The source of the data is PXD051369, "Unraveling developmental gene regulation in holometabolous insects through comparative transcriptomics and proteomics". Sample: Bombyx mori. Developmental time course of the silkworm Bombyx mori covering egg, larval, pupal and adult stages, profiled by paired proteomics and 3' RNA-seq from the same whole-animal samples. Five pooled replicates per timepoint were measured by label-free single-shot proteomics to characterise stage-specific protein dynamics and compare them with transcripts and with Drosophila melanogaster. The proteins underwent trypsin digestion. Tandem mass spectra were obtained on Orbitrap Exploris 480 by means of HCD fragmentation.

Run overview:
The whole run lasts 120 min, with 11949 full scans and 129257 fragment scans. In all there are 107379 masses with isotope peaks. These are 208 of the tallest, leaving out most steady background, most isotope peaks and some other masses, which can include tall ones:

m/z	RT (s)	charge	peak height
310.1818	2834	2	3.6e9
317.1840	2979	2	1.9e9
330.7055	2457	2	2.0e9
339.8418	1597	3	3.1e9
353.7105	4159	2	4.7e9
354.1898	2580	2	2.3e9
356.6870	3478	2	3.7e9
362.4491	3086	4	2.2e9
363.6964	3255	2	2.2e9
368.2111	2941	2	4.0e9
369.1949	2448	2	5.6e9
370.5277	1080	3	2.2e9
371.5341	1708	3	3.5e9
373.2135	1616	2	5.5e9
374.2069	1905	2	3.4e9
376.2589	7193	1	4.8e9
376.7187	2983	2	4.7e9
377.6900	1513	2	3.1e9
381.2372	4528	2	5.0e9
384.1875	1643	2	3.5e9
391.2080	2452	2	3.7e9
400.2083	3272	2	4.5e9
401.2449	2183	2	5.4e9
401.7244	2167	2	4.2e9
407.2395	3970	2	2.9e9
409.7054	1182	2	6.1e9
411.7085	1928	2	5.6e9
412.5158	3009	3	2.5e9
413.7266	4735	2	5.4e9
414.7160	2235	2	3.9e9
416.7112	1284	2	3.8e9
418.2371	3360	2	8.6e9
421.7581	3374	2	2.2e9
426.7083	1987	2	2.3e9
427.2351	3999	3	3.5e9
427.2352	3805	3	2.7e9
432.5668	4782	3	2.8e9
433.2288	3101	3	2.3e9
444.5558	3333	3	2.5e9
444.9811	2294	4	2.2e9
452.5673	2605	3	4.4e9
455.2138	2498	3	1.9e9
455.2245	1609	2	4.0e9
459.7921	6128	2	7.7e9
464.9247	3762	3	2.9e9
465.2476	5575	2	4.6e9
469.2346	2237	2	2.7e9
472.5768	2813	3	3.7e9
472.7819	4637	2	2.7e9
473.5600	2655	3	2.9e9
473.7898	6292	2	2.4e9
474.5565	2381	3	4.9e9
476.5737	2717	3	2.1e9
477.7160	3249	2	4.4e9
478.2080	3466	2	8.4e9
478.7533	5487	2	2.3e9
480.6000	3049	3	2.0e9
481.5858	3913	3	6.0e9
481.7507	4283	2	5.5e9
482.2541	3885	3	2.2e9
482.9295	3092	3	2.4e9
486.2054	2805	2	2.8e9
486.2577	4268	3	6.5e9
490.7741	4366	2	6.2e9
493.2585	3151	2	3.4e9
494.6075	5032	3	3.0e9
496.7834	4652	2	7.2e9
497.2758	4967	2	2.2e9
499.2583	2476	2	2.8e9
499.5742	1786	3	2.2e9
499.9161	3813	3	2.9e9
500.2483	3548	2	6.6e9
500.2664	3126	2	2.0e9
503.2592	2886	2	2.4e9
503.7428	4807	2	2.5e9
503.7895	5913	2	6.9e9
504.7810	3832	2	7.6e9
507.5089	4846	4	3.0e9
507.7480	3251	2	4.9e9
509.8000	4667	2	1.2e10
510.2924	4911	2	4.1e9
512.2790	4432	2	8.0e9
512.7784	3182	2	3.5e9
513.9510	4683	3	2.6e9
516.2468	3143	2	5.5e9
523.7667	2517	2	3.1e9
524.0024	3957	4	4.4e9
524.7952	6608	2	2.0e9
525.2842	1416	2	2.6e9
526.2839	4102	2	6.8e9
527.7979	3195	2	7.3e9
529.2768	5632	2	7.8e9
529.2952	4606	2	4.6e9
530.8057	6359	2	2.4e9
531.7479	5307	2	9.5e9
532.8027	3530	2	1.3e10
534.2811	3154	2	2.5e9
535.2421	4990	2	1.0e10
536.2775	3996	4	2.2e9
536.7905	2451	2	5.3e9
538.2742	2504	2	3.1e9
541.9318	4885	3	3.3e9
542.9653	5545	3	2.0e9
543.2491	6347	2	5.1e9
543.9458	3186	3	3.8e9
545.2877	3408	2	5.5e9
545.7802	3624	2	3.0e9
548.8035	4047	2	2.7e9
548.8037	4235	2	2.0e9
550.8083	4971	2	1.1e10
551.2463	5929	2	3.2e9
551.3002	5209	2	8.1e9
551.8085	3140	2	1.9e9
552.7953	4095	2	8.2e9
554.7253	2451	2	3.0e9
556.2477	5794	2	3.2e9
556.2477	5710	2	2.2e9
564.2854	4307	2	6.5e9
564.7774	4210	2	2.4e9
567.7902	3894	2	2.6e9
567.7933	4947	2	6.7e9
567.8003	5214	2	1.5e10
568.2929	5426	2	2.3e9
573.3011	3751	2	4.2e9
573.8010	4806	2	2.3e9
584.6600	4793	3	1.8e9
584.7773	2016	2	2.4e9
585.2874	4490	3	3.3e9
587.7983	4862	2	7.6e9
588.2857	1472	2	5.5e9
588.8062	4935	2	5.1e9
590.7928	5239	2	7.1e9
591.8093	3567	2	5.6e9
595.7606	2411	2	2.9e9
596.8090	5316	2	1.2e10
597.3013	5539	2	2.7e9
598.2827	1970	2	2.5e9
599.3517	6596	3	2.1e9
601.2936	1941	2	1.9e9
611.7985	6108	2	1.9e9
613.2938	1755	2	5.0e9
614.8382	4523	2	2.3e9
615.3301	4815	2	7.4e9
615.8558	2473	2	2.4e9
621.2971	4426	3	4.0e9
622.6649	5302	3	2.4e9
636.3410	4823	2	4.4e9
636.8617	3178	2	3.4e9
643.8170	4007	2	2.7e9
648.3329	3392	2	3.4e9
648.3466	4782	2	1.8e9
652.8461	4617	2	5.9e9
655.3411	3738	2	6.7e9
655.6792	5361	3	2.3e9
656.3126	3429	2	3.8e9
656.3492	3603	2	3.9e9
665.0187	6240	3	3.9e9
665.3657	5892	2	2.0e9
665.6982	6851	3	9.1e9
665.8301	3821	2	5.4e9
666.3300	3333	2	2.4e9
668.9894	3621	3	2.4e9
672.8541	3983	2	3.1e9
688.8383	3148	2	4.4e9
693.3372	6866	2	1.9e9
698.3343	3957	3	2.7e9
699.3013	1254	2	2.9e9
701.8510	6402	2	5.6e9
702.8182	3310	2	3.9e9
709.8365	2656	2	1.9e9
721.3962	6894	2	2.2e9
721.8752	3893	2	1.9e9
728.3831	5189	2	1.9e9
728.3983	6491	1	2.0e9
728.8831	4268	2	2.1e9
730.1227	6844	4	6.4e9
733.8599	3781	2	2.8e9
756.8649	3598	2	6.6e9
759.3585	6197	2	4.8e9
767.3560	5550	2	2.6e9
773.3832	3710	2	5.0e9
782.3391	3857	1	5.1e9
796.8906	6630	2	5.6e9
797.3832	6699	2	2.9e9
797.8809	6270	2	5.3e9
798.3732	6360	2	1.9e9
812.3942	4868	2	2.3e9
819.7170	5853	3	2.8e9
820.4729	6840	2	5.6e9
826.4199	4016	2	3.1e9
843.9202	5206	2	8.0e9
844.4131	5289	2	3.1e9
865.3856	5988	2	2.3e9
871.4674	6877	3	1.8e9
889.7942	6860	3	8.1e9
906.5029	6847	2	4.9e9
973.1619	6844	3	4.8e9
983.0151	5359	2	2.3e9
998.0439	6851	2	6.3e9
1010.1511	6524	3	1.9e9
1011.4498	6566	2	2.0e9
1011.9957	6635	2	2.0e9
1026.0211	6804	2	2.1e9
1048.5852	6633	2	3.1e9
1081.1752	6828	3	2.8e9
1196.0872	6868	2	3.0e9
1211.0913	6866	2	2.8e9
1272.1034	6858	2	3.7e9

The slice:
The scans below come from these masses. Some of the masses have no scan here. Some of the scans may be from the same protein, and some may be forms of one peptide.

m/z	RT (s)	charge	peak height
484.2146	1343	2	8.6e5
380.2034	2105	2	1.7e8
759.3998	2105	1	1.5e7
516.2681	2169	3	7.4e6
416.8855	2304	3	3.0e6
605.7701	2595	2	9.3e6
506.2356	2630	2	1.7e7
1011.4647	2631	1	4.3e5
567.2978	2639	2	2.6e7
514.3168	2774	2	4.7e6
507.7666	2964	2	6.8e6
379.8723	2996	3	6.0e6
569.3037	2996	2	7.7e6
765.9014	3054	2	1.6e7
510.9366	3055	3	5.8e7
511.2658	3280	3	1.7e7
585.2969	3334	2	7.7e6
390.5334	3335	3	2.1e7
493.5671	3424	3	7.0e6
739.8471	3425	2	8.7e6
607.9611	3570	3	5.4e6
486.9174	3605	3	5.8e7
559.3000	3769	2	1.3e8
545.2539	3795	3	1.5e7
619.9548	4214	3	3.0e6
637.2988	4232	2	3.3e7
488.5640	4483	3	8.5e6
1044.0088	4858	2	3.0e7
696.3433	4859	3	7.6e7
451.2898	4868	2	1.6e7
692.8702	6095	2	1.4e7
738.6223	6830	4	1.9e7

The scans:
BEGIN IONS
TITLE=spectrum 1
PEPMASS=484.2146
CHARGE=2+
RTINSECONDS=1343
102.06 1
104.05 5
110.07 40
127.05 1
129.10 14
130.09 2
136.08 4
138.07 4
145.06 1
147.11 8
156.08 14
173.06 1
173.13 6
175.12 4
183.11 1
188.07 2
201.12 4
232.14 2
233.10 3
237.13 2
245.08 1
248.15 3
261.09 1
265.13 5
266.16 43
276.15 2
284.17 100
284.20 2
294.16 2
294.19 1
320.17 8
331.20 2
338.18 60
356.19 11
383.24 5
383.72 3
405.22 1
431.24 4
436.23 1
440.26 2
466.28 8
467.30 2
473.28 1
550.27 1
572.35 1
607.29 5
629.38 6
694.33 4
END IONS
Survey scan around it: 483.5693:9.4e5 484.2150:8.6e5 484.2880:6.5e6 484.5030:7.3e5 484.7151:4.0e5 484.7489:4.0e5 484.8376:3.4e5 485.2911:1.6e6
Fragment matches: a2 (145.06); b2 (173.06); y1 (175.12); y3 (436.23); y4 (550.27); y5 (607.29); y6 (694.33)
Best match: GDTSGNFNR [probable, 90%]
Source protein: Annexin (Anxb13, Q8WPH0)

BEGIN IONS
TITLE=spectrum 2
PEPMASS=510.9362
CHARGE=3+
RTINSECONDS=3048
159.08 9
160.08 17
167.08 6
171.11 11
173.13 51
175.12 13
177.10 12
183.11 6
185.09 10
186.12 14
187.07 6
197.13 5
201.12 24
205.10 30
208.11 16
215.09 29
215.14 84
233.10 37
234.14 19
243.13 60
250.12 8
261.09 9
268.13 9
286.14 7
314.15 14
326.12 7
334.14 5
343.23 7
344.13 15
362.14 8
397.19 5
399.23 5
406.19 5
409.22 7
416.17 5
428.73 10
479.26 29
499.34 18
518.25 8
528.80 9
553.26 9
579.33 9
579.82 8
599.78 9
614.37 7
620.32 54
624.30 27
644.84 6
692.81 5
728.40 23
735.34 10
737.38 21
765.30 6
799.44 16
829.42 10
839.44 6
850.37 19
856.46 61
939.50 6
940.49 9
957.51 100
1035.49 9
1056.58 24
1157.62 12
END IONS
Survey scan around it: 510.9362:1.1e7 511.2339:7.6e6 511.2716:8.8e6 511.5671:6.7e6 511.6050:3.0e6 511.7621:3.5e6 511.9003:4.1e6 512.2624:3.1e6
Fragment matches: int. TG (159.08); int. TV-CO (173.13); int. TV-H2O (183.11); int. PV (197.13); int. TV (201.12); int. MT-H2O (215.09); a2 (215.14); int. MT (233.10); b2 (243.13); int. EM (261.09); y3 (343.23); int. EMT-H2O (344.13); int. EMT (362.14); y8^2 (428.73); y9^2 (479.26); y4 (499.34); y10^2 (528.80); y5 (614.37); y12^2 (644.84); y6 (728.40); y7 (799.44); y8-NH3 (839.44); y8 (856.46); y9-H2O (939.50); y9-NH3 (940.49); y9 (957.51); y10 (1056.58); y11 (1157.62)
Best match: IEMTVTGANDRPVK [confident, 99%]
Source protein: Peptidyl-prolyl cis-trans isomerase (733019, Q1HPL6)
Further peaks fit a co-eluting peptide: FGEYGKDDPNSFR (3+), giving y1 (175.12); b2 (205.10); b3 (334.14); y3 (409.22); y5 (620.32); y6 (735.34); y7 (850.37); y9 (1035.49)

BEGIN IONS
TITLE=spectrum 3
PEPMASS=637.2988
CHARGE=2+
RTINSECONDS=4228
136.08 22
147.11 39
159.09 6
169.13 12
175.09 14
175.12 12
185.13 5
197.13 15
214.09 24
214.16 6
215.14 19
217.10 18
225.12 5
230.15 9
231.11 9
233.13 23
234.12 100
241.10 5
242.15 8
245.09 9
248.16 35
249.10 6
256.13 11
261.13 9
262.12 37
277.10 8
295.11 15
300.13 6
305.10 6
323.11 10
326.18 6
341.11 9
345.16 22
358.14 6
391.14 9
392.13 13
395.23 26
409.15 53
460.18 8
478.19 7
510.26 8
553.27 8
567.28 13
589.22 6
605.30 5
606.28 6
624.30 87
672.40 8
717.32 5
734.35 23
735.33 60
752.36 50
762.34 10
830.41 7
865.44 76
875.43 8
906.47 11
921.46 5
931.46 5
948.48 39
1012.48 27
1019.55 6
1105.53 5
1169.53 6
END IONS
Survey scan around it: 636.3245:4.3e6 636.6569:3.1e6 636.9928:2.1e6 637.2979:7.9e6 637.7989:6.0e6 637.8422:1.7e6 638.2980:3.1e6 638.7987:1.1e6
Fragment matches: y1 (147.11); int. IQ-CO (214.16); y2-H2O (230.15); int. M[Oxidation]I-CO (233.13); a2 (234.12); int. IQ (242.15); b2-NH3 (245.09); y2 (248.16); int. M[Oxidation]I (261.13); b2 (262.12); int. FM[Oxidation] (295.11); b3-CH4SO (345.16); int. QGGD (358.14); b3-H2O (391.14); b3-NH3 (392.13); y3 (395.23); b3 (409.15); y4 (510.26); y5 (567.28); precursor-CH4SO^2 (605.30); y6 (624.30); y7-H2O (734.35); y7-NH3 (735.33); y7 (752.36); y8 (865.44); y9-CH4SO (948.48); y9 (1012.48)
Best match: NFM[Oxidation]IQGGDFTK [confident, 99%]
Source protein: Peptidyl-prolyl cis-trans isomerase (733019, Q1HPL6)

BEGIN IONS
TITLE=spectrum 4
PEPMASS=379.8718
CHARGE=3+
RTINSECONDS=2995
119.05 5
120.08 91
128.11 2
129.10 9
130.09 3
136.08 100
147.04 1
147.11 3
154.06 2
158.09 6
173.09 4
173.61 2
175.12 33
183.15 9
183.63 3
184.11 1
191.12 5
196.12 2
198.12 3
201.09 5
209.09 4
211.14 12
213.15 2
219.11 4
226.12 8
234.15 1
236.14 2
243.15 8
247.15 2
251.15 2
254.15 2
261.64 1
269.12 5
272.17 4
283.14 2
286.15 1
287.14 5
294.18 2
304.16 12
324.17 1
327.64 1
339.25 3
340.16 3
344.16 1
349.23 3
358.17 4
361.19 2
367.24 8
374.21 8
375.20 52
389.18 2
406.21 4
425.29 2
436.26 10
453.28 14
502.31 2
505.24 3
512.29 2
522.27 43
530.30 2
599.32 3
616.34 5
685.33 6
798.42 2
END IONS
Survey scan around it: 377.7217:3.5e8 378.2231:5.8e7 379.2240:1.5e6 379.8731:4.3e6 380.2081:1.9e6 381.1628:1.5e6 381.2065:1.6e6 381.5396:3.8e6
Fragment matches: imm F (120.08); imm Y (136.08); y1-NH3 (158.09); int. AE-CO (173.09); y1 (175.12); int. PL-CO (183.15); int. FA-CO (191.12); int. AE (201.09); int. PL (211.14); int. FA (219.11); b2-NH3 (226.12); b2 (243.15); y4^2 (261.64); y2-H2O (286.15); y2-NH3 (287.14); y2 (304.16); y3-NH3 (358.17); int. PLY (374.21); y3 (375.20); a4 (425.29); b4-NH3 (436.26); b4 (453.28); y4-NH3 (505.24); y8^2 (512.29); y4 (522.27); b5-NH3 (599.32); b5 (616.34); y5 (685.33); y6 (798.42)
Best match: NKPLYFAER [confident, 99%]
Source protein: Annexin (Anxb13, Q8WPH0)

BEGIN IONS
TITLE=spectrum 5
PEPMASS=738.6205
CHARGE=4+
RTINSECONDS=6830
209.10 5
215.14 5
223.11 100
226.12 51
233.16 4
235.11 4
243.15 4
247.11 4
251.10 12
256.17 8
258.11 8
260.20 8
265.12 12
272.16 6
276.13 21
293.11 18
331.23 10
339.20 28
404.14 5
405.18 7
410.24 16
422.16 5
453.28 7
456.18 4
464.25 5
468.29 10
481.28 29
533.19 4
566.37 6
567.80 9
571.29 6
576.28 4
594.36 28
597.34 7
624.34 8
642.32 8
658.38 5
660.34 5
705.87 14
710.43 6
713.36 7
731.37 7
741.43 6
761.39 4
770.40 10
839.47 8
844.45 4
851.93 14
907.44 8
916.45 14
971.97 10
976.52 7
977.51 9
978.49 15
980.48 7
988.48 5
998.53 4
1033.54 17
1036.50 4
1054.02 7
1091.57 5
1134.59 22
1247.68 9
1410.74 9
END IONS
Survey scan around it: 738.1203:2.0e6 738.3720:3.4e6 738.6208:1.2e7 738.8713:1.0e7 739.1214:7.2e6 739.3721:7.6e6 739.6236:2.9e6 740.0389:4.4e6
Fragment matches: int. HA (209.10); int. LT (215.14); a2 (223.11); int. PQ (226.12); b2 (251.10); int. LAA (256.17); int. QE (258.11); y2 (260.20); int. EY-CO (265.12); int. LTG (272.16); int. FQ (276.13); int. EY (293.11); y3 (331.23); int. PQL (339.20); int. EYE-H2O (404.14); int. FQE (405.18); int. PQLA (410.24); int. EYE (422.16); int. YEY (456.18); y4 (468.29); int. PQLAA (481.28); y10^2 (567.80); b5-H2O (571.29); int. PQLAAI (594.36); y5 (597.34); y11^2 (624.34); b6-H2O (642.32); b6 (660.34); y12^2 (705.87); y6 (710.43); b7-H2O (713.36); b7 (731.37); y13-H2O^2 (761.39); y13^2 (770.40); y7 (839.47); b8 (844.45); y14^2 (851.93); y15-H2O^2 (907.44); y15^2 (916.45); y16-NH3^2 (971.97); y8 (976.52); y16^2 (980.48); y9 (1033.54); y17^2 (1054.02); y10 (1134.59); y11 (1247.68); y12 (1410.74)
Best match: SYPQLAAIFQEYEYLTGHEIEHAIK isolated at M+1 [confident, 99%]
Source protein: Annexin (Anxb13, Q8WPH0)

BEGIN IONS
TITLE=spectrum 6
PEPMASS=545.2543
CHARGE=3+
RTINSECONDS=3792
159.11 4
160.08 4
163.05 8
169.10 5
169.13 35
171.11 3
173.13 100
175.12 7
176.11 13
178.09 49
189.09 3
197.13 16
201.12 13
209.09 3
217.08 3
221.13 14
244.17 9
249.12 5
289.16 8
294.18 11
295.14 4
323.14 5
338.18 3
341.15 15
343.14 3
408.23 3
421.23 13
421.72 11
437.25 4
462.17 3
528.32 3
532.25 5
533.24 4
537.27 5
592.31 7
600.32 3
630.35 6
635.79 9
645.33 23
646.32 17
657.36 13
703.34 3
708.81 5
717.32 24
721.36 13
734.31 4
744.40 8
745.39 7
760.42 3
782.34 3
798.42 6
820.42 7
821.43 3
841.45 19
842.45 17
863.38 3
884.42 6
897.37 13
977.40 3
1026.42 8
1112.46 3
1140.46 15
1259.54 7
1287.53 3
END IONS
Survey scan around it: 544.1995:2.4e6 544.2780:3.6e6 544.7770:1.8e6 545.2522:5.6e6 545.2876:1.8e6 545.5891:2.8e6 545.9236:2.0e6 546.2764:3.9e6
Fragment matches: a2 (173.13); b2 (201.12); y2 (294.18); y3 (408.23); b5-H2O (532.25); y4 (537.27); y10^2 (635.79); y11-NH3^2 (708.81); y11^2 (717.32)
Best match: SIYGERFEDENFK [probable, 90%]
Source protein: Peptidyl-prolyl cis-trans isomerase (733019, Q1HPL6)

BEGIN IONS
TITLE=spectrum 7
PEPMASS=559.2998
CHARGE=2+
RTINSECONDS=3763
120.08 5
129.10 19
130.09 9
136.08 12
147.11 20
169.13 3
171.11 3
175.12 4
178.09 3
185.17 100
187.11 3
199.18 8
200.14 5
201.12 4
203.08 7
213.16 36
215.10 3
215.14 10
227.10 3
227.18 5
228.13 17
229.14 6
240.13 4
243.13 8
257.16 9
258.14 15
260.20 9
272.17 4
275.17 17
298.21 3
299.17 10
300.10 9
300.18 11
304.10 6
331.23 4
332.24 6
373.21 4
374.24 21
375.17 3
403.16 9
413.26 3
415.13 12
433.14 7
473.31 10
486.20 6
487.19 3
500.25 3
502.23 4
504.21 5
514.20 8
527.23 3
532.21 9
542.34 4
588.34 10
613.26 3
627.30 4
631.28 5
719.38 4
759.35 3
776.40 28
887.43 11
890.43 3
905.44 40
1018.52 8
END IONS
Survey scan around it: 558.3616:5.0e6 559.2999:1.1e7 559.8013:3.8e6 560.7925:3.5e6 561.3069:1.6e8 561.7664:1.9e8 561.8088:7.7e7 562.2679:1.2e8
Fragment matches: y1-H2O (129.10); y1-NH3 (130.09); y1 (147.11); a2 (185.17); int. DV-CO (187.11); int. VQ-CO (200.14); b2 (213.16); int. DV (215.10); int. LE-CO (215.14); int. VQ (228.13); int. LE (243.13); y2-H2O (257.16); y2-NH3 (258.14); y2 (275.17); int. GMD (304.10); y3 (374.24); int. GMDV (403.16); int. EGMD (433.14); y4 (473.31); y5 (588.34); y6 (719.38); y7 (776.40); y8-H2O (887.43); y8 (905.44); y9 (1018.52)
Best match: VLEGMDVVQK [confident, 99%]
Source protein: Peptidyl-prolyl cis-trans isomerase (733019, Q1HPL6)

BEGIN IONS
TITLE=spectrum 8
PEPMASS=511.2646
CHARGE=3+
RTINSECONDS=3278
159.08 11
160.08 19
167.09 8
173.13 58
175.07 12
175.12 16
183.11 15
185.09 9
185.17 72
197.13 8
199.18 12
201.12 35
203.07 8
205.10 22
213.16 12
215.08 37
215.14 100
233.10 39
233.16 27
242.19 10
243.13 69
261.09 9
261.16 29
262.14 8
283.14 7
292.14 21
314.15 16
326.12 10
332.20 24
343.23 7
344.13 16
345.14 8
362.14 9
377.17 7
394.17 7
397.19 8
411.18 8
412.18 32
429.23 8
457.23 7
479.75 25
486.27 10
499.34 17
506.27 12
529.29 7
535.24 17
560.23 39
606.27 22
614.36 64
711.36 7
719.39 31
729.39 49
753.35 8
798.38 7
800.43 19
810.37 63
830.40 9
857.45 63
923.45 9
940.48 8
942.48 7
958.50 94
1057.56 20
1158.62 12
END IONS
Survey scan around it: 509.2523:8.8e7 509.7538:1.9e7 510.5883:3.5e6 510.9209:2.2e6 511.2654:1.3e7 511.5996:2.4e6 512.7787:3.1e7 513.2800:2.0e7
Relative to scan 2, this peptide measures about 0.99 Da heavier. Shared peaks include scan 2's b2, y3, y4 and y5. Shifted by that mass, divided by the ion's charge: scan 2's y6 to 729.39, y7 to 800.43, y8 to 857.45, y8^2 to 429.23, y9 to 958.50.
Fragment matches: a2 (215.14); b2 (243.13); y3 (343.23); int. EMT-H2O (344.13); int. TGAN[Deamidated] (345.14); int. EMT (362.14); y8^2 (429.23); y9^2 (479.75); y4 (499.34); y10^2 (529.29); y5 (614.36); y6 (729.39); y7 (800.43); y8 (857.45); y9-H2O (940.48); y9 (958.50); y10 (1057.56); y11 (1158.62)
Best match: IEMTVTGAN[Deamidated]DRPVK [confident, 99%]
Source protein: Peptidyl-prolyl cis-trans isomerase (733019, Q1HPL6)

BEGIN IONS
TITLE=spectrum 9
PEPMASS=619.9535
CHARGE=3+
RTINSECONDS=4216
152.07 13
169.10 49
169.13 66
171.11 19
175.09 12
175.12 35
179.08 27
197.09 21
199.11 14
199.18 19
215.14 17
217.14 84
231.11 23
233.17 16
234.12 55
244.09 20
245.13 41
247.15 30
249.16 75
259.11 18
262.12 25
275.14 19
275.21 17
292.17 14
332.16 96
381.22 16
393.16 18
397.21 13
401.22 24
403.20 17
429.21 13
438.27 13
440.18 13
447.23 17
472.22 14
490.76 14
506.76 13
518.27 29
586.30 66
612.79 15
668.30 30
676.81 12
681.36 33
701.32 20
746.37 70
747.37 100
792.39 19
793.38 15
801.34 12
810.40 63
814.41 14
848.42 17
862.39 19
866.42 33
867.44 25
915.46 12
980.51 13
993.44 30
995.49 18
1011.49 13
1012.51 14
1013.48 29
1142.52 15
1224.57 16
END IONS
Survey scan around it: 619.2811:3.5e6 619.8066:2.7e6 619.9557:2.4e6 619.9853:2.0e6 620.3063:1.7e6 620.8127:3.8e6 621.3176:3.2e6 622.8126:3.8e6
Fragment matches: y1 (175.12); a2 (234.12); b2 (262.12); b3 (393.16); y5-H2O (429.21); y5 (447.23); y13^2 (612.79); y14-NH3^2 (668.30); y14^2 (676.81); y8 (747.37); y9 (848.42); y10 (995.49); y13 (1224.57)
Best match: NFMIQGGDFTKGDGTGGR [probable, 90%]
Source protein: Peptidyl-prolyl cis-trans isomerase (733019, Q1HPL6)

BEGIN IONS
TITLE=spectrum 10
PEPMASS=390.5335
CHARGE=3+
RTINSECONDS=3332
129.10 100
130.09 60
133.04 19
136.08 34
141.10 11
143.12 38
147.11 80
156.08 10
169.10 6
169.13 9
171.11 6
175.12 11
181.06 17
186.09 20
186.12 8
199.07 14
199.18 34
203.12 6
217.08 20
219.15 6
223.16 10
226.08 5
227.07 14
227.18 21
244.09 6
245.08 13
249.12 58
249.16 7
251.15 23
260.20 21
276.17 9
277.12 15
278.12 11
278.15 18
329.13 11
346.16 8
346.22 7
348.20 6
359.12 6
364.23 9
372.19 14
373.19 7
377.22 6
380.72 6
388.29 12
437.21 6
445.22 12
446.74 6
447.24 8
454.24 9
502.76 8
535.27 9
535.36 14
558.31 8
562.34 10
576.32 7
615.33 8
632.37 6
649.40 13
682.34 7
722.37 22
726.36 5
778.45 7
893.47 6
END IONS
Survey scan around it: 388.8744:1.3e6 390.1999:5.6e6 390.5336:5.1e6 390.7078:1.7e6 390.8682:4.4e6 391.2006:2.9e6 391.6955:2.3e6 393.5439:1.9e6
Fragment matches: y1-H2O (129.10); y1-NH3 (130.09); y1 (147.11); a2 (249.12); y2 (260.20); b2 (277.12); int. DEN (359.12); y6-H2O^2 (380.72); y3 (388.29); y7^2 (447.24); y8-H2O^2 (502.76); y4 (535.36); y5-NH3 (632.37); y5 (649.40); y6 (778.45); y7 (893.47)
Best match: FEDENFKLK [confident, 99%]
Source protein: Peptidyl-prolyl cis-trans isomerase (733019, Q1HPL6)

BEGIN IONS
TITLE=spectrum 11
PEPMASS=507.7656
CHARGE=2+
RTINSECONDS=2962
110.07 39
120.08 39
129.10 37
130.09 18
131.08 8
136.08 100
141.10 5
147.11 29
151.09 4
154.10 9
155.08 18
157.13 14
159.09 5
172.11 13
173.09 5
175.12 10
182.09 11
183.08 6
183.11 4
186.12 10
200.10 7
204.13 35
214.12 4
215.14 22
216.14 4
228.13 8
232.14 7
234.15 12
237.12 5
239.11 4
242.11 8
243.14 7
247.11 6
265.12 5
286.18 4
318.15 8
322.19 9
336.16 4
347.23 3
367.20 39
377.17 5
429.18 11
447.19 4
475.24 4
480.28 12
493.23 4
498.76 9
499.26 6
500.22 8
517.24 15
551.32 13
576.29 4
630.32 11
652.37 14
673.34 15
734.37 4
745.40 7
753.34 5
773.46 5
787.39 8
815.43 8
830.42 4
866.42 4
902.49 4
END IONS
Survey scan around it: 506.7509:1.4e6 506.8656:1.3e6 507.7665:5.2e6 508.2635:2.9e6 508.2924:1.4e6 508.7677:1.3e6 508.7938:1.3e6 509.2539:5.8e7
Fragment matches: y1-H2O (129.10); y1-NH3 (130.09); imm Y (136.08); y1 (147.11); int. TA-H2O (155.08); a2 (172.11); int. TA (173.09); b2-H2O (182.09); b2-NH3 (183.08); y2-H2O (186.12); b2 (200.10); y2 (204.13); int. YT-CO (237.12); int. YT-H2O (247.11); int. YT (265.12); int. TAI (286.18); y3 (367.20); b4-NH3 (447.19); y4 (480.28); precursor-H2O^2 (498.76); precursor-NH3^2 (499.26); b5-H2O (517.24); y5 (551.32); b6-H2O (630.32); y6 (652.37); y7 (815.43)
Best match: QAYTAIYGK [confident, 99%]
Source protein: Annexin (Anxb13, Q8WPH0)
Further peaks fit a co-eluting peptide: LNNPTGGWR (2+), giving y1 (175.12); b2 (228.13); y4 (475.24); y5 (576.29); y6 (673.34); y7 (787.39)

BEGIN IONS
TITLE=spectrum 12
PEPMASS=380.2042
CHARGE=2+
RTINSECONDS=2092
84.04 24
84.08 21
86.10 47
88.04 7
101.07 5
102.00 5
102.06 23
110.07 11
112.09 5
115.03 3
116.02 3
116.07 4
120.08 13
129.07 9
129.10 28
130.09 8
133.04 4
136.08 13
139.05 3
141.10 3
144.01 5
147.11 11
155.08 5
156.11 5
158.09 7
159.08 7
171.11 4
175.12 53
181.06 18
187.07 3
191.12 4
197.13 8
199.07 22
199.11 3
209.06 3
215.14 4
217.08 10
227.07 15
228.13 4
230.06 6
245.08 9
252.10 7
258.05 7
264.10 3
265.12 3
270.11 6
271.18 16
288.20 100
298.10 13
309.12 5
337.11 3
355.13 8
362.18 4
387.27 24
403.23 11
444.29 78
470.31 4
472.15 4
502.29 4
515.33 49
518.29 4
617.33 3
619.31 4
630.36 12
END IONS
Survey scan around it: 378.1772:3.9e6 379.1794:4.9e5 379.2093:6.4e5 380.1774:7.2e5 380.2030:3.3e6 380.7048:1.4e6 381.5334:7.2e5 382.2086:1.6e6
Fragment matches: imm E-H2O (84.04); imm L/I (86.10); imm D (88.04); int. AG-CO (101.07); a1 (102.06); imm R-NH3 (112.09); int. AG (129.07); y1-NH3 (158.09); int. DA-CO (159.08); y1 (175.12); int. DA (187.07); a2 (217.08); b2-H2O (227.07); int. AGV (228.13); b2 (245.08); y2-NH3 (271.18); y2 (288.20); b3-H2O (298.10); b4-H2O (355.13); y3 (387.27); y4 (444.29); y5 (515.33); y6 (630.36)
Best match: EDAGVLR [confident, 99%]
Source protein: Annexin (Anxb13, Q8WPH0)

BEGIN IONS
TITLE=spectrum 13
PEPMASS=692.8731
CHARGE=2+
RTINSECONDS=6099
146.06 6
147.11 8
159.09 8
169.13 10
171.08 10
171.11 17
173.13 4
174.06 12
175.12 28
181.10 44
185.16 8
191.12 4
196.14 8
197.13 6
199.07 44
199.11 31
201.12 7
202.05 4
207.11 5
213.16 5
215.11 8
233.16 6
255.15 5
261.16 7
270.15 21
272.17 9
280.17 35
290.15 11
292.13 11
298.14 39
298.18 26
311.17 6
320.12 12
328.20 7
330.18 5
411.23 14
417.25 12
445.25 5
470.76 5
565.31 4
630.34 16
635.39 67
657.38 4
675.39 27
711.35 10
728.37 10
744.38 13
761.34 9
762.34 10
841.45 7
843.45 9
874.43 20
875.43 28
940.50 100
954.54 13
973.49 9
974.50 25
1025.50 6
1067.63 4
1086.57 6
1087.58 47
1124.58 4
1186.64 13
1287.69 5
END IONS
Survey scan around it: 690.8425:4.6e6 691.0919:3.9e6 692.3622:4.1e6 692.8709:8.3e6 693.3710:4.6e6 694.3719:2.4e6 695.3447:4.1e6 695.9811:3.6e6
Fragment matches: int. PV-CO (169.13); a2 (171.11); int. TV-CO (173.13); y1 (175.12); b2-H2O (181.10); int. PV (197.13); b2 (199.11); int. TV (201.12); y2-NH3 (255.15); y2 (272.17); b3-H2O (280.17); b3 (298.18); int. PVN (311.17); a4 (417.25); b4 (445.25); y8^2 (470.76); y5 (630.34); y6 (744.38); y7 (843.45); y8 (940.50); y9 (1087.58); y10 (1186.64); y11 (1287.69)
Best match: PTVFPVNPFNPR [confident, 99%]
Source protein: Annexin (Anxb13, Q8WPH0)

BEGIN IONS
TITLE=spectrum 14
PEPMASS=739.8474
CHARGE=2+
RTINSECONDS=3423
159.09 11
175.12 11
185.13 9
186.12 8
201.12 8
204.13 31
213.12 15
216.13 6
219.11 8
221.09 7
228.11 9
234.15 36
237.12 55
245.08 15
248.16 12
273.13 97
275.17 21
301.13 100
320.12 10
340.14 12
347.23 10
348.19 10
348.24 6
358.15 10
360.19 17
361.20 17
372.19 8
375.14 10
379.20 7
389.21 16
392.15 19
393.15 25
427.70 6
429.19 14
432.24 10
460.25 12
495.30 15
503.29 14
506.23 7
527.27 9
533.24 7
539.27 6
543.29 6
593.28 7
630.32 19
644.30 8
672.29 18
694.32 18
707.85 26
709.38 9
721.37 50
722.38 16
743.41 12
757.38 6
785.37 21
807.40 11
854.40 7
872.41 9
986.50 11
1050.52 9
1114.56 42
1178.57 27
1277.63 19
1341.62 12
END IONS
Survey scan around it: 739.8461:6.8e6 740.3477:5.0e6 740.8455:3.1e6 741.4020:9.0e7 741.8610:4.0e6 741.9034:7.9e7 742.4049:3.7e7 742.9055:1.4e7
Fragment matches: imm W (159.09); y2-H2O (186.12); int. LS (201.12); y2 (204.13); int. YG (221.09); a2 (273.13); y3 (275.17); b2 (301.13); b3-H2O (340.14); b3 (358.15); y4-NH3 (372.19); y4 (389.21); b8-H2O^2 (427.70); b4 (429.19); y5 (460.25); y6-CH4SO (543.29); y7-CH4SO (630.32); a6 (644.30); b6 (672.29); y7 (694.32); precursor-CH4SO^2 (707.85); y8-CH4SO (743.41); a7 (757.38); b7 (785.37); y8 (807.40); b8-H2O (854.40); b8 (872.41); y10-CH4SO (986.50); y10 (1050.52); y12-CH4SO (1114.56); y12 (1178.57); y13-CH4SO (1277.63); y13 (1341.62)
Best match: HYGAGWLSM[Oxidation]ANAGK [confident, 99%]
Source protein: Peptidyl-prolyl cis-trans isomerase (733019, Q1HPL6)

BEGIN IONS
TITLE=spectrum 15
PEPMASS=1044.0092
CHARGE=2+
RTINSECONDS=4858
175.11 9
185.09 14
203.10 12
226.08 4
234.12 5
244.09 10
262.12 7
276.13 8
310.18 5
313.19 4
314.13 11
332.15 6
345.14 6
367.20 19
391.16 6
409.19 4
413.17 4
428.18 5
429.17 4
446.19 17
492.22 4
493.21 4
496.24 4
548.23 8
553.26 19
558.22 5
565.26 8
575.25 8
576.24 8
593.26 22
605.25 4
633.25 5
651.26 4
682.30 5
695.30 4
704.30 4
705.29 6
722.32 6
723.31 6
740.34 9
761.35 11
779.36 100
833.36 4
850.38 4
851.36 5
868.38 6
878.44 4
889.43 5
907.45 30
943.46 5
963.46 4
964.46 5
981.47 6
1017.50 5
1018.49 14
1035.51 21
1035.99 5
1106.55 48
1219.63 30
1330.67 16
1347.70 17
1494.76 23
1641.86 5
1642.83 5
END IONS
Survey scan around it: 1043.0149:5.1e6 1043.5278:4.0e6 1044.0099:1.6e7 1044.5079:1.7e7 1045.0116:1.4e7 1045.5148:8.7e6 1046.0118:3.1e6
Fragment matches: a2 (175.11); b2-H2O (185.09); b2 (203.10); int. EN-H2O (226.08); int. NF-CO (234.12); int. EN (244.09); int. NF (262.12); int. FQ (276.13); y2 (310.18); int. QLA (313.19); b3-H2O (314.13); b3 (332.15); int. TEN (345.14); y3 (367.20); int. ENF (391.16); int. NFF (409.19); int. PEGE (413.17); b4-H2O (428.18); b4-NH3 (429.17); b4 (446.19); y4 (496.24); y5 (553.26); a5 (565.26); b5-H2O (575.25); b5-NH3 (576.24); b5 (593.26); y6 (682.30); b6-H2O (722.32); b6-NH3 (723.31); y7-H2O (761.35); y7 (779.36); b7-H2O (850.38); b7-NH3 (851.36); b7 (868.38); y15^2 (878.44); b16^2 (889.43); y8 (907.45); b8-H2O (963.46); b8-H2O M+1 (964.46); b8 (981.47); y9-H2O (1017.50); y9-NH3 (1018.49); y9 (1035.51); y10 (1106.55); y11 (1219.63); y12-NH3 (1330.67); y12 (1347.70); y13 (1494.76)
Best match: TTENFFQLAQKPEGEGYK [confident, 99%]
Source protein: Peptidyl-prolyl cis-trans isomerase (733019, Q1HPL6)

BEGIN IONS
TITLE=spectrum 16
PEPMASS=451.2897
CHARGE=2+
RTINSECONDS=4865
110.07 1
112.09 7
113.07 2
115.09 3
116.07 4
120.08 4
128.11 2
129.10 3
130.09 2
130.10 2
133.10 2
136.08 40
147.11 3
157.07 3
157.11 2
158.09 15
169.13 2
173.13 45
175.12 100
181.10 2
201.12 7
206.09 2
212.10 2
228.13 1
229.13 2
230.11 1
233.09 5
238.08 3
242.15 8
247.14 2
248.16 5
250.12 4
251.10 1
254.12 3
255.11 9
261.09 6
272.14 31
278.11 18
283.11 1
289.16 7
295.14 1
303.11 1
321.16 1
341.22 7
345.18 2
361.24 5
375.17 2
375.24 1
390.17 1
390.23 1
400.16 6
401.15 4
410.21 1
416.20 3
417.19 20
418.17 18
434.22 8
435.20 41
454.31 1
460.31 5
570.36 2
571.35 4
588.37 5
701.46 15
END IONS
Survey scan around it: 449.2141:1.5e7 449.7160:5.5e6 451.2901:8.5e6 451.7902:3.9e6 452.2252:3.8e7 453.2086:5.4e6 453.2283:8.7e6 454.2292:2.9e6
Fragment matches: y1-H2O (129.10); y1-NH3 (130.09); y1 (147.11); a2 (173.13); b2 (201.12); y2 (248.16); y3 (361.24); y4 (460.31); y5-H2O (570.36); y5-NH3 (571.35); y5 (588.37); y6 (701.46)
Best match: SIIQVLTK [probable, 95%]
Source protein: Annexin (Anxb13, Q8WPH0)

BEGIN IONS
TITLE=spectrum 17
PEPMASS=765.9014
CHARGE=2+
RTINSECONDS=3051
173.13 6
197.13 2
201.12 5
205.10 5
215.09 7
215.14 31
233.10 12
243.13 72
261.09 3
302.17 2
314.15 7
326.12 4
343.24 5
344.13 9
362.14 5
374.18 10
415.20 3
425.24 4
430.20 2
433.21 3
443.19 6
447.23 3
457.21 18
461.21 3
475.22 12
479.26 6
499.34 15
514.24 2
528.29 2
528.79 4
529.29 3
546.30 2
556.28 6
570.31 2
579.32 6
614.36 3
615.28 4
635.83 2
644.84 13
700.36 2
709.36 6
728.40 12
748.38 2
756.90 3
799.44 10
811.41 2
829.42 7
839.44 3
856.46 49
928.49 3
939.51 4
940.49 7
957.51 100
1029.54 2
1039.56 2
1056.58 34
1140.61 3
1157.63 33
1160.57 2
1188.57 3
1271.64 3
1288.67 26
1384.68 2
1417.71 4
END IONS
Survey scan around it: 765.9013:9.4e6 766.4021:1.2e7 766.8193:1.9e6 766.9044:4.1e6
The same neutral mass as scan 2, at another charge and at about the same time. The peaks in common include scan 2's y7, y8, y9, y9^2, y10, y10^2, y11 and y12^2.
Fragment matches: int. TV-CO (173.13); int. PV (197.13); int. TV (201.12); int. MT-CO (205.10); int. MT-H2O (215.09); a2 (215.14); int. MT (233.10); b2 (243.13); int. EM (261.09); int. TVT (302.17); y3 (343.24); int. EMT-H2O (344.13); int. EMT (362.14); b3 (374.18); int. MTVT (433.21); a4 (447.23); b4-H2O (457.21); int. EMTV (461.21); b4 (475.22); y9^2 (479.26); y4 (499.34); y10^2 (528.79); b5-H2O (556.28); y11-H2O^2 (570.31); y11^2 (579.32); y5 (614.36); y12-H2O^2 (635.83); y12^2 (644.84); y13-H2O^2 (700.36); y13^2 (709.36); y6 (728.40); precursor-H2O^2 (756.90); y7 (799.44); y8-NH3 (839.44); y8 (856.46); y9-H2O (939.51); y9-NH3 (940.49); y9 (957.51); y10-NH3 (1039.56); y10 (1056.58); y11-NH3 (1140.61); y11 (1157.63); a11 (1160.57); b11 (1188.57); y12-NH3 (1271.64); y12 (1288.67); b13 (1384.68); y13 (1417.71)
Best match: IEMTVTGANDRPVK [confident, 99%]
Source protein: Peptidyl-prolyl cis-trans isomerase (733019, Q1HPL6)

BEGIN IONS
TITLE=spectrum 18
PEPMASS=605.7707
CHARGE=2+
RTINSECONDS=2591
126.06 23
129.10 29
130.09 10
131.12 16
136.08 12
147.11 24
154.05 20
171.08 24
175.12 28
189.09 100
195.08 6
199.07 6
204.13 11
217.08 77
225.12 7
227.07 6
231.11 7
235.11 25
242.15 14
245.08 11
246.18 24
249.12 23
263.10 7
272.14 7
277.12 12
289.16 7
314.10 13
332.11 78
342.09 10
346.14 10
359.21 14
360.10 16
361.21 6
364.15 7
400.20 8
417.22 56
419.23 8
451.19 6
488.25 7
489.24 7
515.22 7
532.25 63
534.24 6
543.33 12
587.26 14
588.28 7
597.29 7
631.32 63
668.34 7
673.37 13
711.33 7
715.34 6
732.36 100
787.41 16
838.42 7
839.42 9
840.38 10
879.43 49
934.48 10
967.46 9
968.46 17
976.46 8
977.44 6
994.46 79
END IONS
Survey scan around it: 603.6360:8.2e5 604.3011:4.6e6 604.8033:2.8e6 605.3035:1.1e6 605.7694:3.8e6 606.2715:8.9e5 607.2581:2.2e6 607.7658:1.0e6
Fragment matches: y1 (175.12); a2 (189.09); b2-H2O (199.07); b2 (217.08); int. ED-H2O (227.07); int. FT-H2O (231.11); int. DF-CO (235.11); int. ED (245.08); int. FT (249.12); int. DF (263.10); y2-NH3 (272.14); y2 (289.16); b3-H2O (314.10); b3 (332.11); int. DFT-H2O (346.14); int. DFT (364.15); y3-NH3 (400.20); y3 (417.22); y4-NH3 (515.22); y4 (532.25); y5 (631.32); y6-NH3 (715.34); y6 (732.36); y7 (879.43); y8-NH3 (977.44); y8 (994.46)
Best match: SEDFTVDQNR [confident, 99%]
Source protein: Annexin (Anxb13, Q8WPH0)

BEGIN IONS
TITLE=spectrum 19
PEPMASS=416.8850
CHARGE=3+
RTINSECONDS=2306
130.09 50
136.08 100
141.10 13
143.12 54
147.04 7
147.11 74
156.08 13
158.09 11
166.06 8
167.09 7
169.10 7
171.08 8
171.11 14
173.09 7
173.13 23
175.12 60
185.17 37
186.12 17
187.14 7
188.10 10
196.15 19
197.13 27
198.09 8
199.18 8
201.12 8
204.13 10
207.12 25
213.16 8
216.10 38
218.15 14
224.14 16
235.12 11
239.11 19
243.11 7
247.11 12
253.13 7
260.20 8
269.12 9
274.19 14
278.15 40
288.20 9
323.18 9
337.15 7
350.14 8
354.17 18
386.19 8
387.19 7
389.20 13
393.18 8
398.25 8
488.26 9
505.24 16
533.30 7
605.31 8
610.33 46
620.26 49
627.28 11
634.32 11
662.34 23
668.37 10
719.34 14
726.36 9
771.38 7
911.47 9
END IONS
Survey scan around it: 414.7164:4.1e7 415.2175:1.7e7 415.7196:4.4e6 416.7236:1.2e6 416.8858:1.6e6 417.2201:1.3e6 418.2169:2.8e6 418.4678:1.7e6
Fragment matches: y1-NH3 (130.09); y1 (147.11); a2 (173.13); b2 (201.12); y2 (278.15); int. SFD (350.14); y3 (393.18); y5 (627.28); y6 (726.36); y7 (911.47)
Best match: VTHK[Carbamidomethyl]VSFDMK [likely, 70%]; else VTH[Carbamidomethyl]KVSFDMK [unlikely, 5%]
Localization is not certain.
Source protein: Peptidyl-prolyl cis-trans isomerase (733019, Q1HPL6), if the peptide is right

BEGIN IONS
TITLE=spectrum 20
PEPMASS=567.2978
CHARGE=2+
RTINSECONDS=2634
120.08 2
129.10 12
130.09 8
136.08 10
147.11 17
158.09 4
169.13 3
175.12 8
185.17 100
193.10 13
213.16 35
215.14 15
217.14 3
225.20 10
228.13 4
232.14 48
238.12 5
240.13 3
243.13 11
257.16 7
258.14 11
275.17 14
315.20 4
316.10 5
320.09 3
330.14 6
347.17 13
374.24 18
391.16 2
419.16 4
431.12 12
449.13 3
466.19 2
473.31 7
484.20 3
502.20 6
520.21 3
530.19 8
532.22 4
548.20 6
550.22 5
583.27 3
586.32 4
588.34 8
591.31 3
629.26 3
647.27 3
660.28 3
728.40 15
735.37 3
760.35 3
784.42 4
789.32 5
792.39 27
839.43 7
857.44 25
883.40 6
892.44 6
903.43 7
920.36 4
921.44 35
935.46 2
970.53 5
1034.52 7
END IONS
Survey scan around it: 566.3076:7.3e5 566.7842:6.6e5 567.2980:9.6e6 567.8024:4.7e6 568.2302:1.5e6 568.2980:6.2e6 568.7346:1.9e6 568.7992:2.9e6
Against scan 7, the neutral mass is about 16.00 Da heavier. Shared peaks include that scan's b2, y1, y2, y3, y4 and y5. Moved by the same mass: that scan's y6 to 735.37, y7 to 792.39, y8 to 921.44, y9 to 1034.52.
Fragment matches: y1-H2O (129.10); y1-NH3 (130.09); y1 (147.11); a2 (185.17); b2 (213.16); int. LE-CO (215.14); int. VQ (228.13); int. LE (243.13); y2-H2O (257.16); y2-NH3 (258.14); y2 (275.17); int. GM[Oxidation]D (320.09); y3 (374.24); int. GM[Oxidation]DV (419.16); int. EGM[Oxidation]D (449.13); y4 (473.31); y5 (588.34); y7-CH4SO (728.40); y6 (735.37); b7 (760.35); y7 (792.39); y8-CH4SO (857.44); y8-H2O (903.43); y8 (921.44); y9-CH4SO (970.53); y9 (1034.52)
Best match: VLEGM[Oxidation]DVVQK [confident, 99%]
Source protein: Peptidyl-prolyl cis-trans isomerase (733019, Q1HPL6)

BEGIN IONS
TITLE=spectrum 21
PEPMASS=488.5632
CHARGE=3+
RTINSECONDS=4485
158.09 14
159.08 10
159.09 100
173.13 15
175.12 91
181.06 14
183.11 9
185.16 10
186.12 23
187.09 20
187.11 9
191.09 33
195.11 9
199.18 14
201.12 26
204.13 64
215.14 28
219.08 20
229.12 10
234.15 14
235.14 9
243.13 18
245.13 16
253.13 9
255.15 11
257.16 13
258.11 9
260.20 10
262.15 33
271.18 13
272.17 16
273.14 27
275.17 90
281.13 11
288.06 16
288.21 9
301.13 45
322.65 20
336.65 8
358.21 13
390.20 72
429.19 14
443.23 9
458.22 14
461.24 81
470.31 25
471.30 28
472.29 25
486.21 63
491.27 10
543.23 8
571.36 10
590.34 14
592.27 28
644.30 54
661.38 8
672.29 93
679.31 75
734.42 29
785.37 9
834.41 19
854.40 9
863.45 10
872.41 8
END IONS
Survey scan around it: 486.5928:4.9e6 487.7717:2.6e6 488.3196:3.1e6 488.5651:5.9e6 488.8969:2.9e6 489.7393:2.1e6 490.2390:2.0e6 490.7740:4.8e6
Against scan 14, the neutral mass is about 15.01 Da lighter. Shared peaks include scan 14's b2, b4, b6, b7, b8, y2 and y3. Moved by the same mass: that scan's y7 to 679.31.
Fragment matches: imm W (159.09); int. LS-CO (173.13); int. LS-H2O (183.11); y2-H2O (186.12); y4-NH3^2 (187.09); y2-NH3 (187.11); int. SM-CO (191.09); int. LS (201.12); y2 (204.13); int. SM (219.08); y3-H2O (257.16); int. AN[Deamidated]A (258.11); a2 (273.14); y3 (275.17); b2 (301.13); b6^2 (336.65); y4 (390.20); b4 (429.19); a5 (458.22); y5 (461.24); b5 (486.21); y6 (592.27); a6 (644.30); b6 (672.29); y7 (679.31); b7 (785.37); b8-H2O (854.40); b8 (872.41)
Best match: HYGAGWLSMAN[Deamidated]AGK [confident, 99%]
Source protein: Peptidyl-prolyl cis-trans isomerase (733019, Q1HPL6)

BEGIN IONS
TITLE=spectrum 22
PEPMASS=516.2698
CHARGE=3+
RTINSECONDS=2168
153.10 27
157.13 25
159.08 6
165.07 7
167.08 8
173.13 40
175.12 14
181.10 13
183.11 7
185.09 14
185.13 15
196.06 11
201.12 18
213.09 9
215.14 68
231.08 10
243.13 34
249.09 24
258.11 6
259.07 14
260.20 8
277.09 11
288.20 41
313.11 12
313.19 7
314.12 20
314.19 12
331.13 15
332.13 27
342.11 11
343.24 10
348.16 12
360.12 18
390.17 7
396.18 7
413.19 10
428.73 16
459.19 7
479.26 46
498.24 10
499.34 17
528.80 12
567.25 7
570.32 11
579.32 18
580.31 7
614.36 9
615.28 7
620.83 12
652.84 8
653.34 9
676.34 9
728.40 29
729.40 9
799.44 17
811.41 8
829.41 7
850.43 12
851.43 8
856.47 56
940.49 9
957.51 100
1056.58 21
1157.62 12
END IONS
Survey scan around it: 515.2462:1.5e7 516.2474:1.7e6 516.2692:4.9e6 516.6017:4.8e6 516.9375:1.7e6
Compared with scan 17, the neutral mass is about 16.00 Da heavier. Recurring here: that scan's y7, y8, y9, y9^2, y10, y10^2, y11 and y11^2. Moved by the same mass, divided by the ion's charge: scan 17's b3 to 390.17, y12^2 to 652.84.
Fragment matches: int. TG (159.08); int. TV-CO (173.13); int. TV-H2O (183.11); int. TV (201.12); a2 (215.14); int. M[Oxidation]T-H2O (231.08); b2 (243.13); int. M[Oxidation]T (249.09); int. EM[Oxidation]-H2O (259.07); int. EM[Oxidation] (277.09); y3 (343.24); int. M[Oxidation]TV (348.16); b3 (390.17); y8^2 (428.73); y9^2 (479.26); y4 (499.34); y10^2 (528.80); y11-H2O^2 (570.32); y11^2 (579.32); y5 (614.36); y12-CH4SO^2 (620.83); y12^2 (652.84); y12^2 M+1 (653.34); y6 (728.40); y7 (799.44); y8 (856.47); y9-NH3 (940.49); y9 (957.51); y10 (1056.58); y11 (1157.62)
Best match: IEM[Oxidation]TVTGANDRPVK [confident, 99%]
Source protein: Peptidyl-prolyl cis-trans isomerase (733019, Q1HPL6)

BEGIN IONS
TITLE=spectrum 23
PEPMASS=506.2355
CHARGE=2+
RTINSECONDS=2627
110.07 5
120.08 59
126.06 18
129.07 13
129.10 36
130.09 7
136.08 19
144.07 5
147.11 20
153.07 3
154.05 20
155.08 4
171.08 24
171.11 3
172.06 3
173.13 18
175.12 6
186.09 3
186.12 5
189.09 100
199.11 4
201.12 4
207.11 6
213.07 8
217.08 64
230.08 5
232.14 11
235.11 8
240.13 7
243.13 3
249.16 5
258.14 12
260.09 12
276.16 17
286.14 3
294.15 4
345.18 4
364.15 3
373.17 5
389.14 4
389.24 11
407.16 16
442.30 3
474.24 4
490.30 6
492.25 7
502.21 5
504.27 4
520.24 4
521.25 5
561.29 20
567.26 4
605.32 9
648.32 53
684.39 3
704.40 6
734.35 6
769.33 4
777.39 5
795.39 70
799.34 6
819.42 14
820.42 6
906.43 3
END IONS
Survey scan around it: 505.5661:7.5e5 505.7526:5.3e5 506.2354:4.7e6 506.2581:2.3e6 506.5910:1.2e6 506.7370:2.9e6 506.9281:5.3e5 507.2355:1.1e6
Fragment matches: imm F (120.08); y1-H2O (129.10); y1-NH3 (130.09); y1 (147.11); a2 (189.09); int. FS-CO (207.11); b2 (217.08); int. FS (235.11); int. IE (243.13); y2-H2O (258.14); int. SGD (260.09); y2 (276.16); int. GDI (286.14); b3 (364.15); int. SGDI (373.17); y3 (389.24); int. FSGD (407.16); y4 (504.27); y5 (561.29); y6 (648.32); y7 (795.39); y8-H2O (906.43)
Best match: SEFSGDIEK [confident, 99%]
Source protein: Annexin (Anxb13, Q8WPH0)
Further peaks fit a co-eluting peptide: AGAGVDNIDVDSAGKK (3+), giving b2 (129.07); y5 (490.30); y6 (605.32); y7 (704.40); y8 (819.42)

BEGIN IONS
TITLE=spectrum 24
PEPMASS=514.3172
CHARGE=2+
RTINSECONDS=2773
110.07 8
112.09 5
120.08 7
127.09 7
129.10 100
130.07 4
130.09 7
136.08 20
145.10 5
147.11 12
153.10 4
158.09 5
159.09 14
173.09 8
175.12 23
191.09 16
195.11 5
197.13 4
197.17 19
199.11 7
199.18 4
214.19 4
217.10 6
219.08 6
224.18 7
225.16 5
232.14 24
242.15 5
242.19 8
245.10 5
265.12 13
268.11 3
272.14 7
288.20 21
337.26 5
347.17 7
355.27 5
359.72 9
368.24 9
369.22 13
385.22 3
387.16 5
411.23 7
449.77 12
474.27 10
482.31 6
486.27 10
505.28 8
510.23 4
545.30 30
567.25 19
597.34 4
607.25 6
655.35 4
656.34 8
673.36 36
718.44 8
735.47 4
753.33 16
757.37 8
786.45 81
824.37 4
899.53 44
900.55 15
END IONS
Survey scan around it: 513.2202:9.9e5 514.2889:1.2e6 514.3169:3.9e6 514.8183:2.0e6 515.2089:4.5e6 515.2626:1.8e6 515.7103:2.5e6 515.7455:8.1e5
Fragment matches: imm R-NH3 (112.09); y1-NH3 (158.09); y1 (175.12); a2 (214.19); b2-H2O (224.18); b2-NH3 (225.16); b2 (242.19); y2 (288.20); b3-H2O (337.26); b3 (355.27); y4 (474.27); y5 (545.30); y6-H2O (655.35); y6-NH3 (656.34); y6 (673.36); y7 (786.45); y8 (899.53)
Best match: KLLQAGELR [confident, 99%]
Source protein: Annexin (Anxb13, Q8WPH0)
Further peaks fit a co-eluting peptide: TAVC[Carbamidomethyl]DIPPR (2+), giving b2 (173.09); y3 (369.22); y4 (482.31); y5 (597.34); y6 (757.37)

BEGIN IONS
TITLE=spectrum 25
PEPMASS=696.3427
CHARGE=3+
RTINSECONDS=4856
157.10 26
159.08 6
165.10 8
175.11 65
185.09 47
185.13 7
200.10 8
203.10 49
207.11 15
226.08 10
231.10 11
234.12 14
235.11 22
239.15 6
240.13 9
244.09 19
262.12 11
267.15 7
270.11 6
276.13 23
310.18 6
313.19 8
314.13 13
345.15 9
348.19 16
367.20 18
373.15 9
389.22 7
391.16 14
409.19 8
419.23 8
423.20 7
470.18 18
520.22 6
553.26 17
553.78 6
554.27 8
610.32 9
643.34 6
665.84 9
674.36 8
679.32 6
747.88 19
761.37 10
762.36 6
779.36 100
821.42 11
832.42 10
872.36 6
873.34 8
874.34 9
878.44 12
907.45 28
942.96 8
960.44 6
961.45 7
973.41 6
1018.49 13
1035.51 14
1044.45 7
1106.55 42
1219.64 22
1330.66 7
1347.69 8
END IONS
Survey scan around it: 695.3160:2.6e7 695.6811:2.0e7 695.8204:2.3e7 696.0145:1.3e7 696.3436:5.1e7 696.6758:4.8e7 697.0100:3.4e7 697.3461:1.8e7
Same neutral mass as scan 15, at another charge and at about the same time. Shared peaks include that scan's y5, y7, y8, y9, y10, y11, y12 and y15^2.
Fragment matches: a2 (175.11); b2-H2O (185.09); int. AQ (200.10); b2 (203.10); int. EN-H2O (226.08); int. TE (231.10); int. NF-CO (234.12); int. EN (244.09); int. NF (262.12); int. FQ (276.13); y2 (310.18); int. QLA (313.19); b3-H2O (314.13); y3 (367.20); int. ENF-H2O (373.15); int. FQL (389.22); int. ENF (391.16); int. NFF (409.19); int. FFQ (423.20); y5 (553.26); y10^2 (553.78); y11^2 (610.32); y12-NH3^2 (665.84); y12^2 (674.36); y13^2 (747.88); y7 (779.36); y14^2 (821.42); y15^2 (878.44); y8 (907.45); y16^2 (942.96); y9-NH3 (1018.49); y9 (1035.51); y10 (1106.55); y11 (1219.64); y12-NH3 (1330.66); y12 (1347.69)
Best match: TTENFFQLAQKPEGEGYK [confident, 99%]
Source protein: Peptidyl-prolyl cis-trans isomerase (733019, Q1HPL6)

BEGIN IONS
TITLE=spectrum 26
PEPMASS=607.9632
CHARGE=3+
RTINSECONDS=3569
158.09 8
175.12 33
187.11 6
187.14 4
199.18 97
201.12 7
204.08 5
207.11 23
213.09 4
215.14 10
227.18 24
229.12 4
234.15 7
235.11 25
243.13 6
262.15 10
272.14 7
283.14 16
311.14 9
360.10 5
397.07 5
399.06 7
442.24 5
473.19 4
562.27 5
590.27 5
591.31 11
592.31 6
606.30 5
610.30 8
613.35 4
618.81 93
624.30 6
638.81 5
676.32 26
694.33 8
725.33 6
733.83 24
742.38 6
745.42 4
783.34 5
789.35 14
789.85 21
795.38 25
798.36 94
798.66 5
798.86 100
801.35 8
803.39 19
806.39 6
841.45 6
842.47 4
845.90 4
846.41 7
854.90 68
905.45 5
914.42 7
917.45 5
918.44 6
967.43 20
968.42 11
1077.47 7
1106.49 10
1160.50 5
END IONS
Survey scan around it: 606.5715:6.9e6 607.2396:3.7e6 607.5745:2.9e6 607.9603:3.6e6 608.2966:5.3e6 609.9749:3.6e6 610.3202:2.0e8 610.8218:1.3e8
Fragment matches: y1-NH3 (158.09); y1 (175.12); a2 (199.18); int. DI-CO (201.12); int. LE-CO (215.14); b2 (227.18); int. DI (229.12); int. LE (243.13); y2-NH3 (272.14); int. EDD (360.10); int. DIRG (442.24); int. LEDD (473.19); y10^2 (562.27); y5-NH3 (590.27); y11-NH3^2 (610.30); y11^2 (618.81); y12^2 (676.32); y6 (694.33); y13^2 (733.83); y14-H2O^2 (789.35); y14-H2O^2 M+1 (789.85); y7 (795.38); y14^2 (798.36); y14^2 M+1 (798.86); y15-H2O^2 (845.90); y15-H2O^2 M+1 (846.41); y15^2 (854.90); y9 (967.43); y10-NH3 (1106.49)
Best match: ILEDDIRGDTSGNFNR [confident, 99%]
Source protein: Annexin (Anxb13, Q8WPH0)

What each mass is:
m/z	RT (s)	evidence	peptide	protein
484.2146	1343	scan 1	GDTSGNFNR	Anxb13
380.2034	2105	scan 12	EDAGVLR	Anxb13
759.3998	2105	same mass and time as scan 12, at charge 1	EDAGVLR	Anxb13
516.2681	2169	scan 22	IEM[Oxidation]TVTGANDRPVK	Peptidyl-prolyl cis-trans isomerase (Q1HPL6)
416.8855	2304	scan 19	VTHK[Carbamidomethyl]VSFDMK (uncertain)	Peptidyl-prolyl cis-trans isomerase (Q1HPL6), if the peptide is right
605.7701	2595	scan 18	SEDFTVDQNR	Anxb13
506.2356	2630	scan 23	SEFSGDIEK	Anxb13
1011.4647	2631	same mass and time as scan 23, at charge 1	SEFSGDIEK	Anxb13
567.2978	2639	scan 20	VLEGM[Oxidation]DVVQK	Peptidyl-prolyl cis-trans isomerase (Q1HPL6)
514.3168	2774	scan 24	KLLQAGELR	Anxb13
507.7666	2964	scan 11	QAYTAIYGK	Anxb13
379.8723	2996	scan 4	NKPLYFAER	Anxb13
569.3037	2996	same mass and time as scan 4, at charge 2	NKPLYFAER	Anxb13
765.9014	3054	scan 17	IEMTVTGANDRPVK	Peptidyl-prolyl cis-trans isomerase (Q1HPL6)
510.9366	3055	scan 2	IEMTVTGANDRPVK	Peptidyl-prolyl cis-trans isomerase (Q1HPL6)
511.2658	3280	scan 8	IEMTVTGAN[Deamidated]DRPVK	Peptidyl-prolyl cis-trans isomerase (Q1HPL6)
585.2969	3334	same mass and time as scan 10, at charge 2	FEDENFKLK	Peptidyl-prolyl cis-trans isomerase (Q1HPL6)
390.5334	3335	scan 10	FEDENFKLK	Peptidyl-prolyl cis-trans isomerase (Q1HPL6)
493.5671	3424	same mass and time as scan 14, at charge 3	HYGAGWLSM[Oxidation]ANAGK	Peptidyl-prolyl cis-trans isomerase (Q1HPL6)
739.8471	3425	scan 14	HYGAGWLSM[Oxidation]ANAGK	Peptidyl-prolyl cis-trans isomerase (Q1HPL6)
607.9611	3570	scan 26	ILEDDIRGDTSGNFNR	Anxb13
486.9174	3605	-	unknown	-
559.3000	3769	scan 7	VLEGMDVVQK	Peptidyl-prolyl cis-trans isomerase (Q1HPL6)
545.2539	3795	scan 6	SIYGERFEDENFK	Peptidyl-prolyl cis-trans isomerase (Q1HPL6)
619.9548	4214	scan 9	NFMIQGGDFTKGDGTGGR	Peptidyl-prolyl cis-trans isomerase (Q1HPL6)
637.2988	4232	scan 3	NFM[Oxidation]IQGGDFTK	Peptidyl-prolyl cis-trans isomerase (Q1HPL6)
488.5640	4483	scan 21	HYGAGWLSMAN[Deamidated]AGK	Peptidyl-prolyl cis-trans isomerase (Q1HPL6)
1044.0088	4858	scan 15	TTENFFQLAQKPEGEGYK	Peptidyl-prolyl cis-trans isomerase (Q1HPL6)
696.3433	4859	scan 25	TTENFFQLAQKPEGEGYK	Peptidyl-prolyl cis-trans isomerase (Q1HPL6)
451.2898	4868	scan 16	SIIQVLTK	Anxb13
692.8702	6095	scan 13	PTVFPVNPFNPR	Anxb13
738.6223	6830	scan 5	SYPQLAAIFQEYEYLTGHEIEHAIK isolated at M+1	Anxb13

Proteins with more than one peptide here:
- Scans 1, 4, 5, 11, 12, 13, 16, 18, 23, 24 and 26: 11 peptides of Annexin (Anxb13, Q8WPH0). These scans cover residues 174-192, 204-211, 294-318, 329-338, 345-353, 369-402 and 413-421 of its 486 residues.
- Scans 2, 3, 6, 7, 8, 9, 10, 14, 15, 17, 20, 21, 22 and 25: 8 peptides of Peptidyl-prolyl cis-trans isomerase (733019, Q1HPL6). These scans cover residues 58-75, 85-131 and 158-181 of its 205 residues. Scan 19 may belong here too.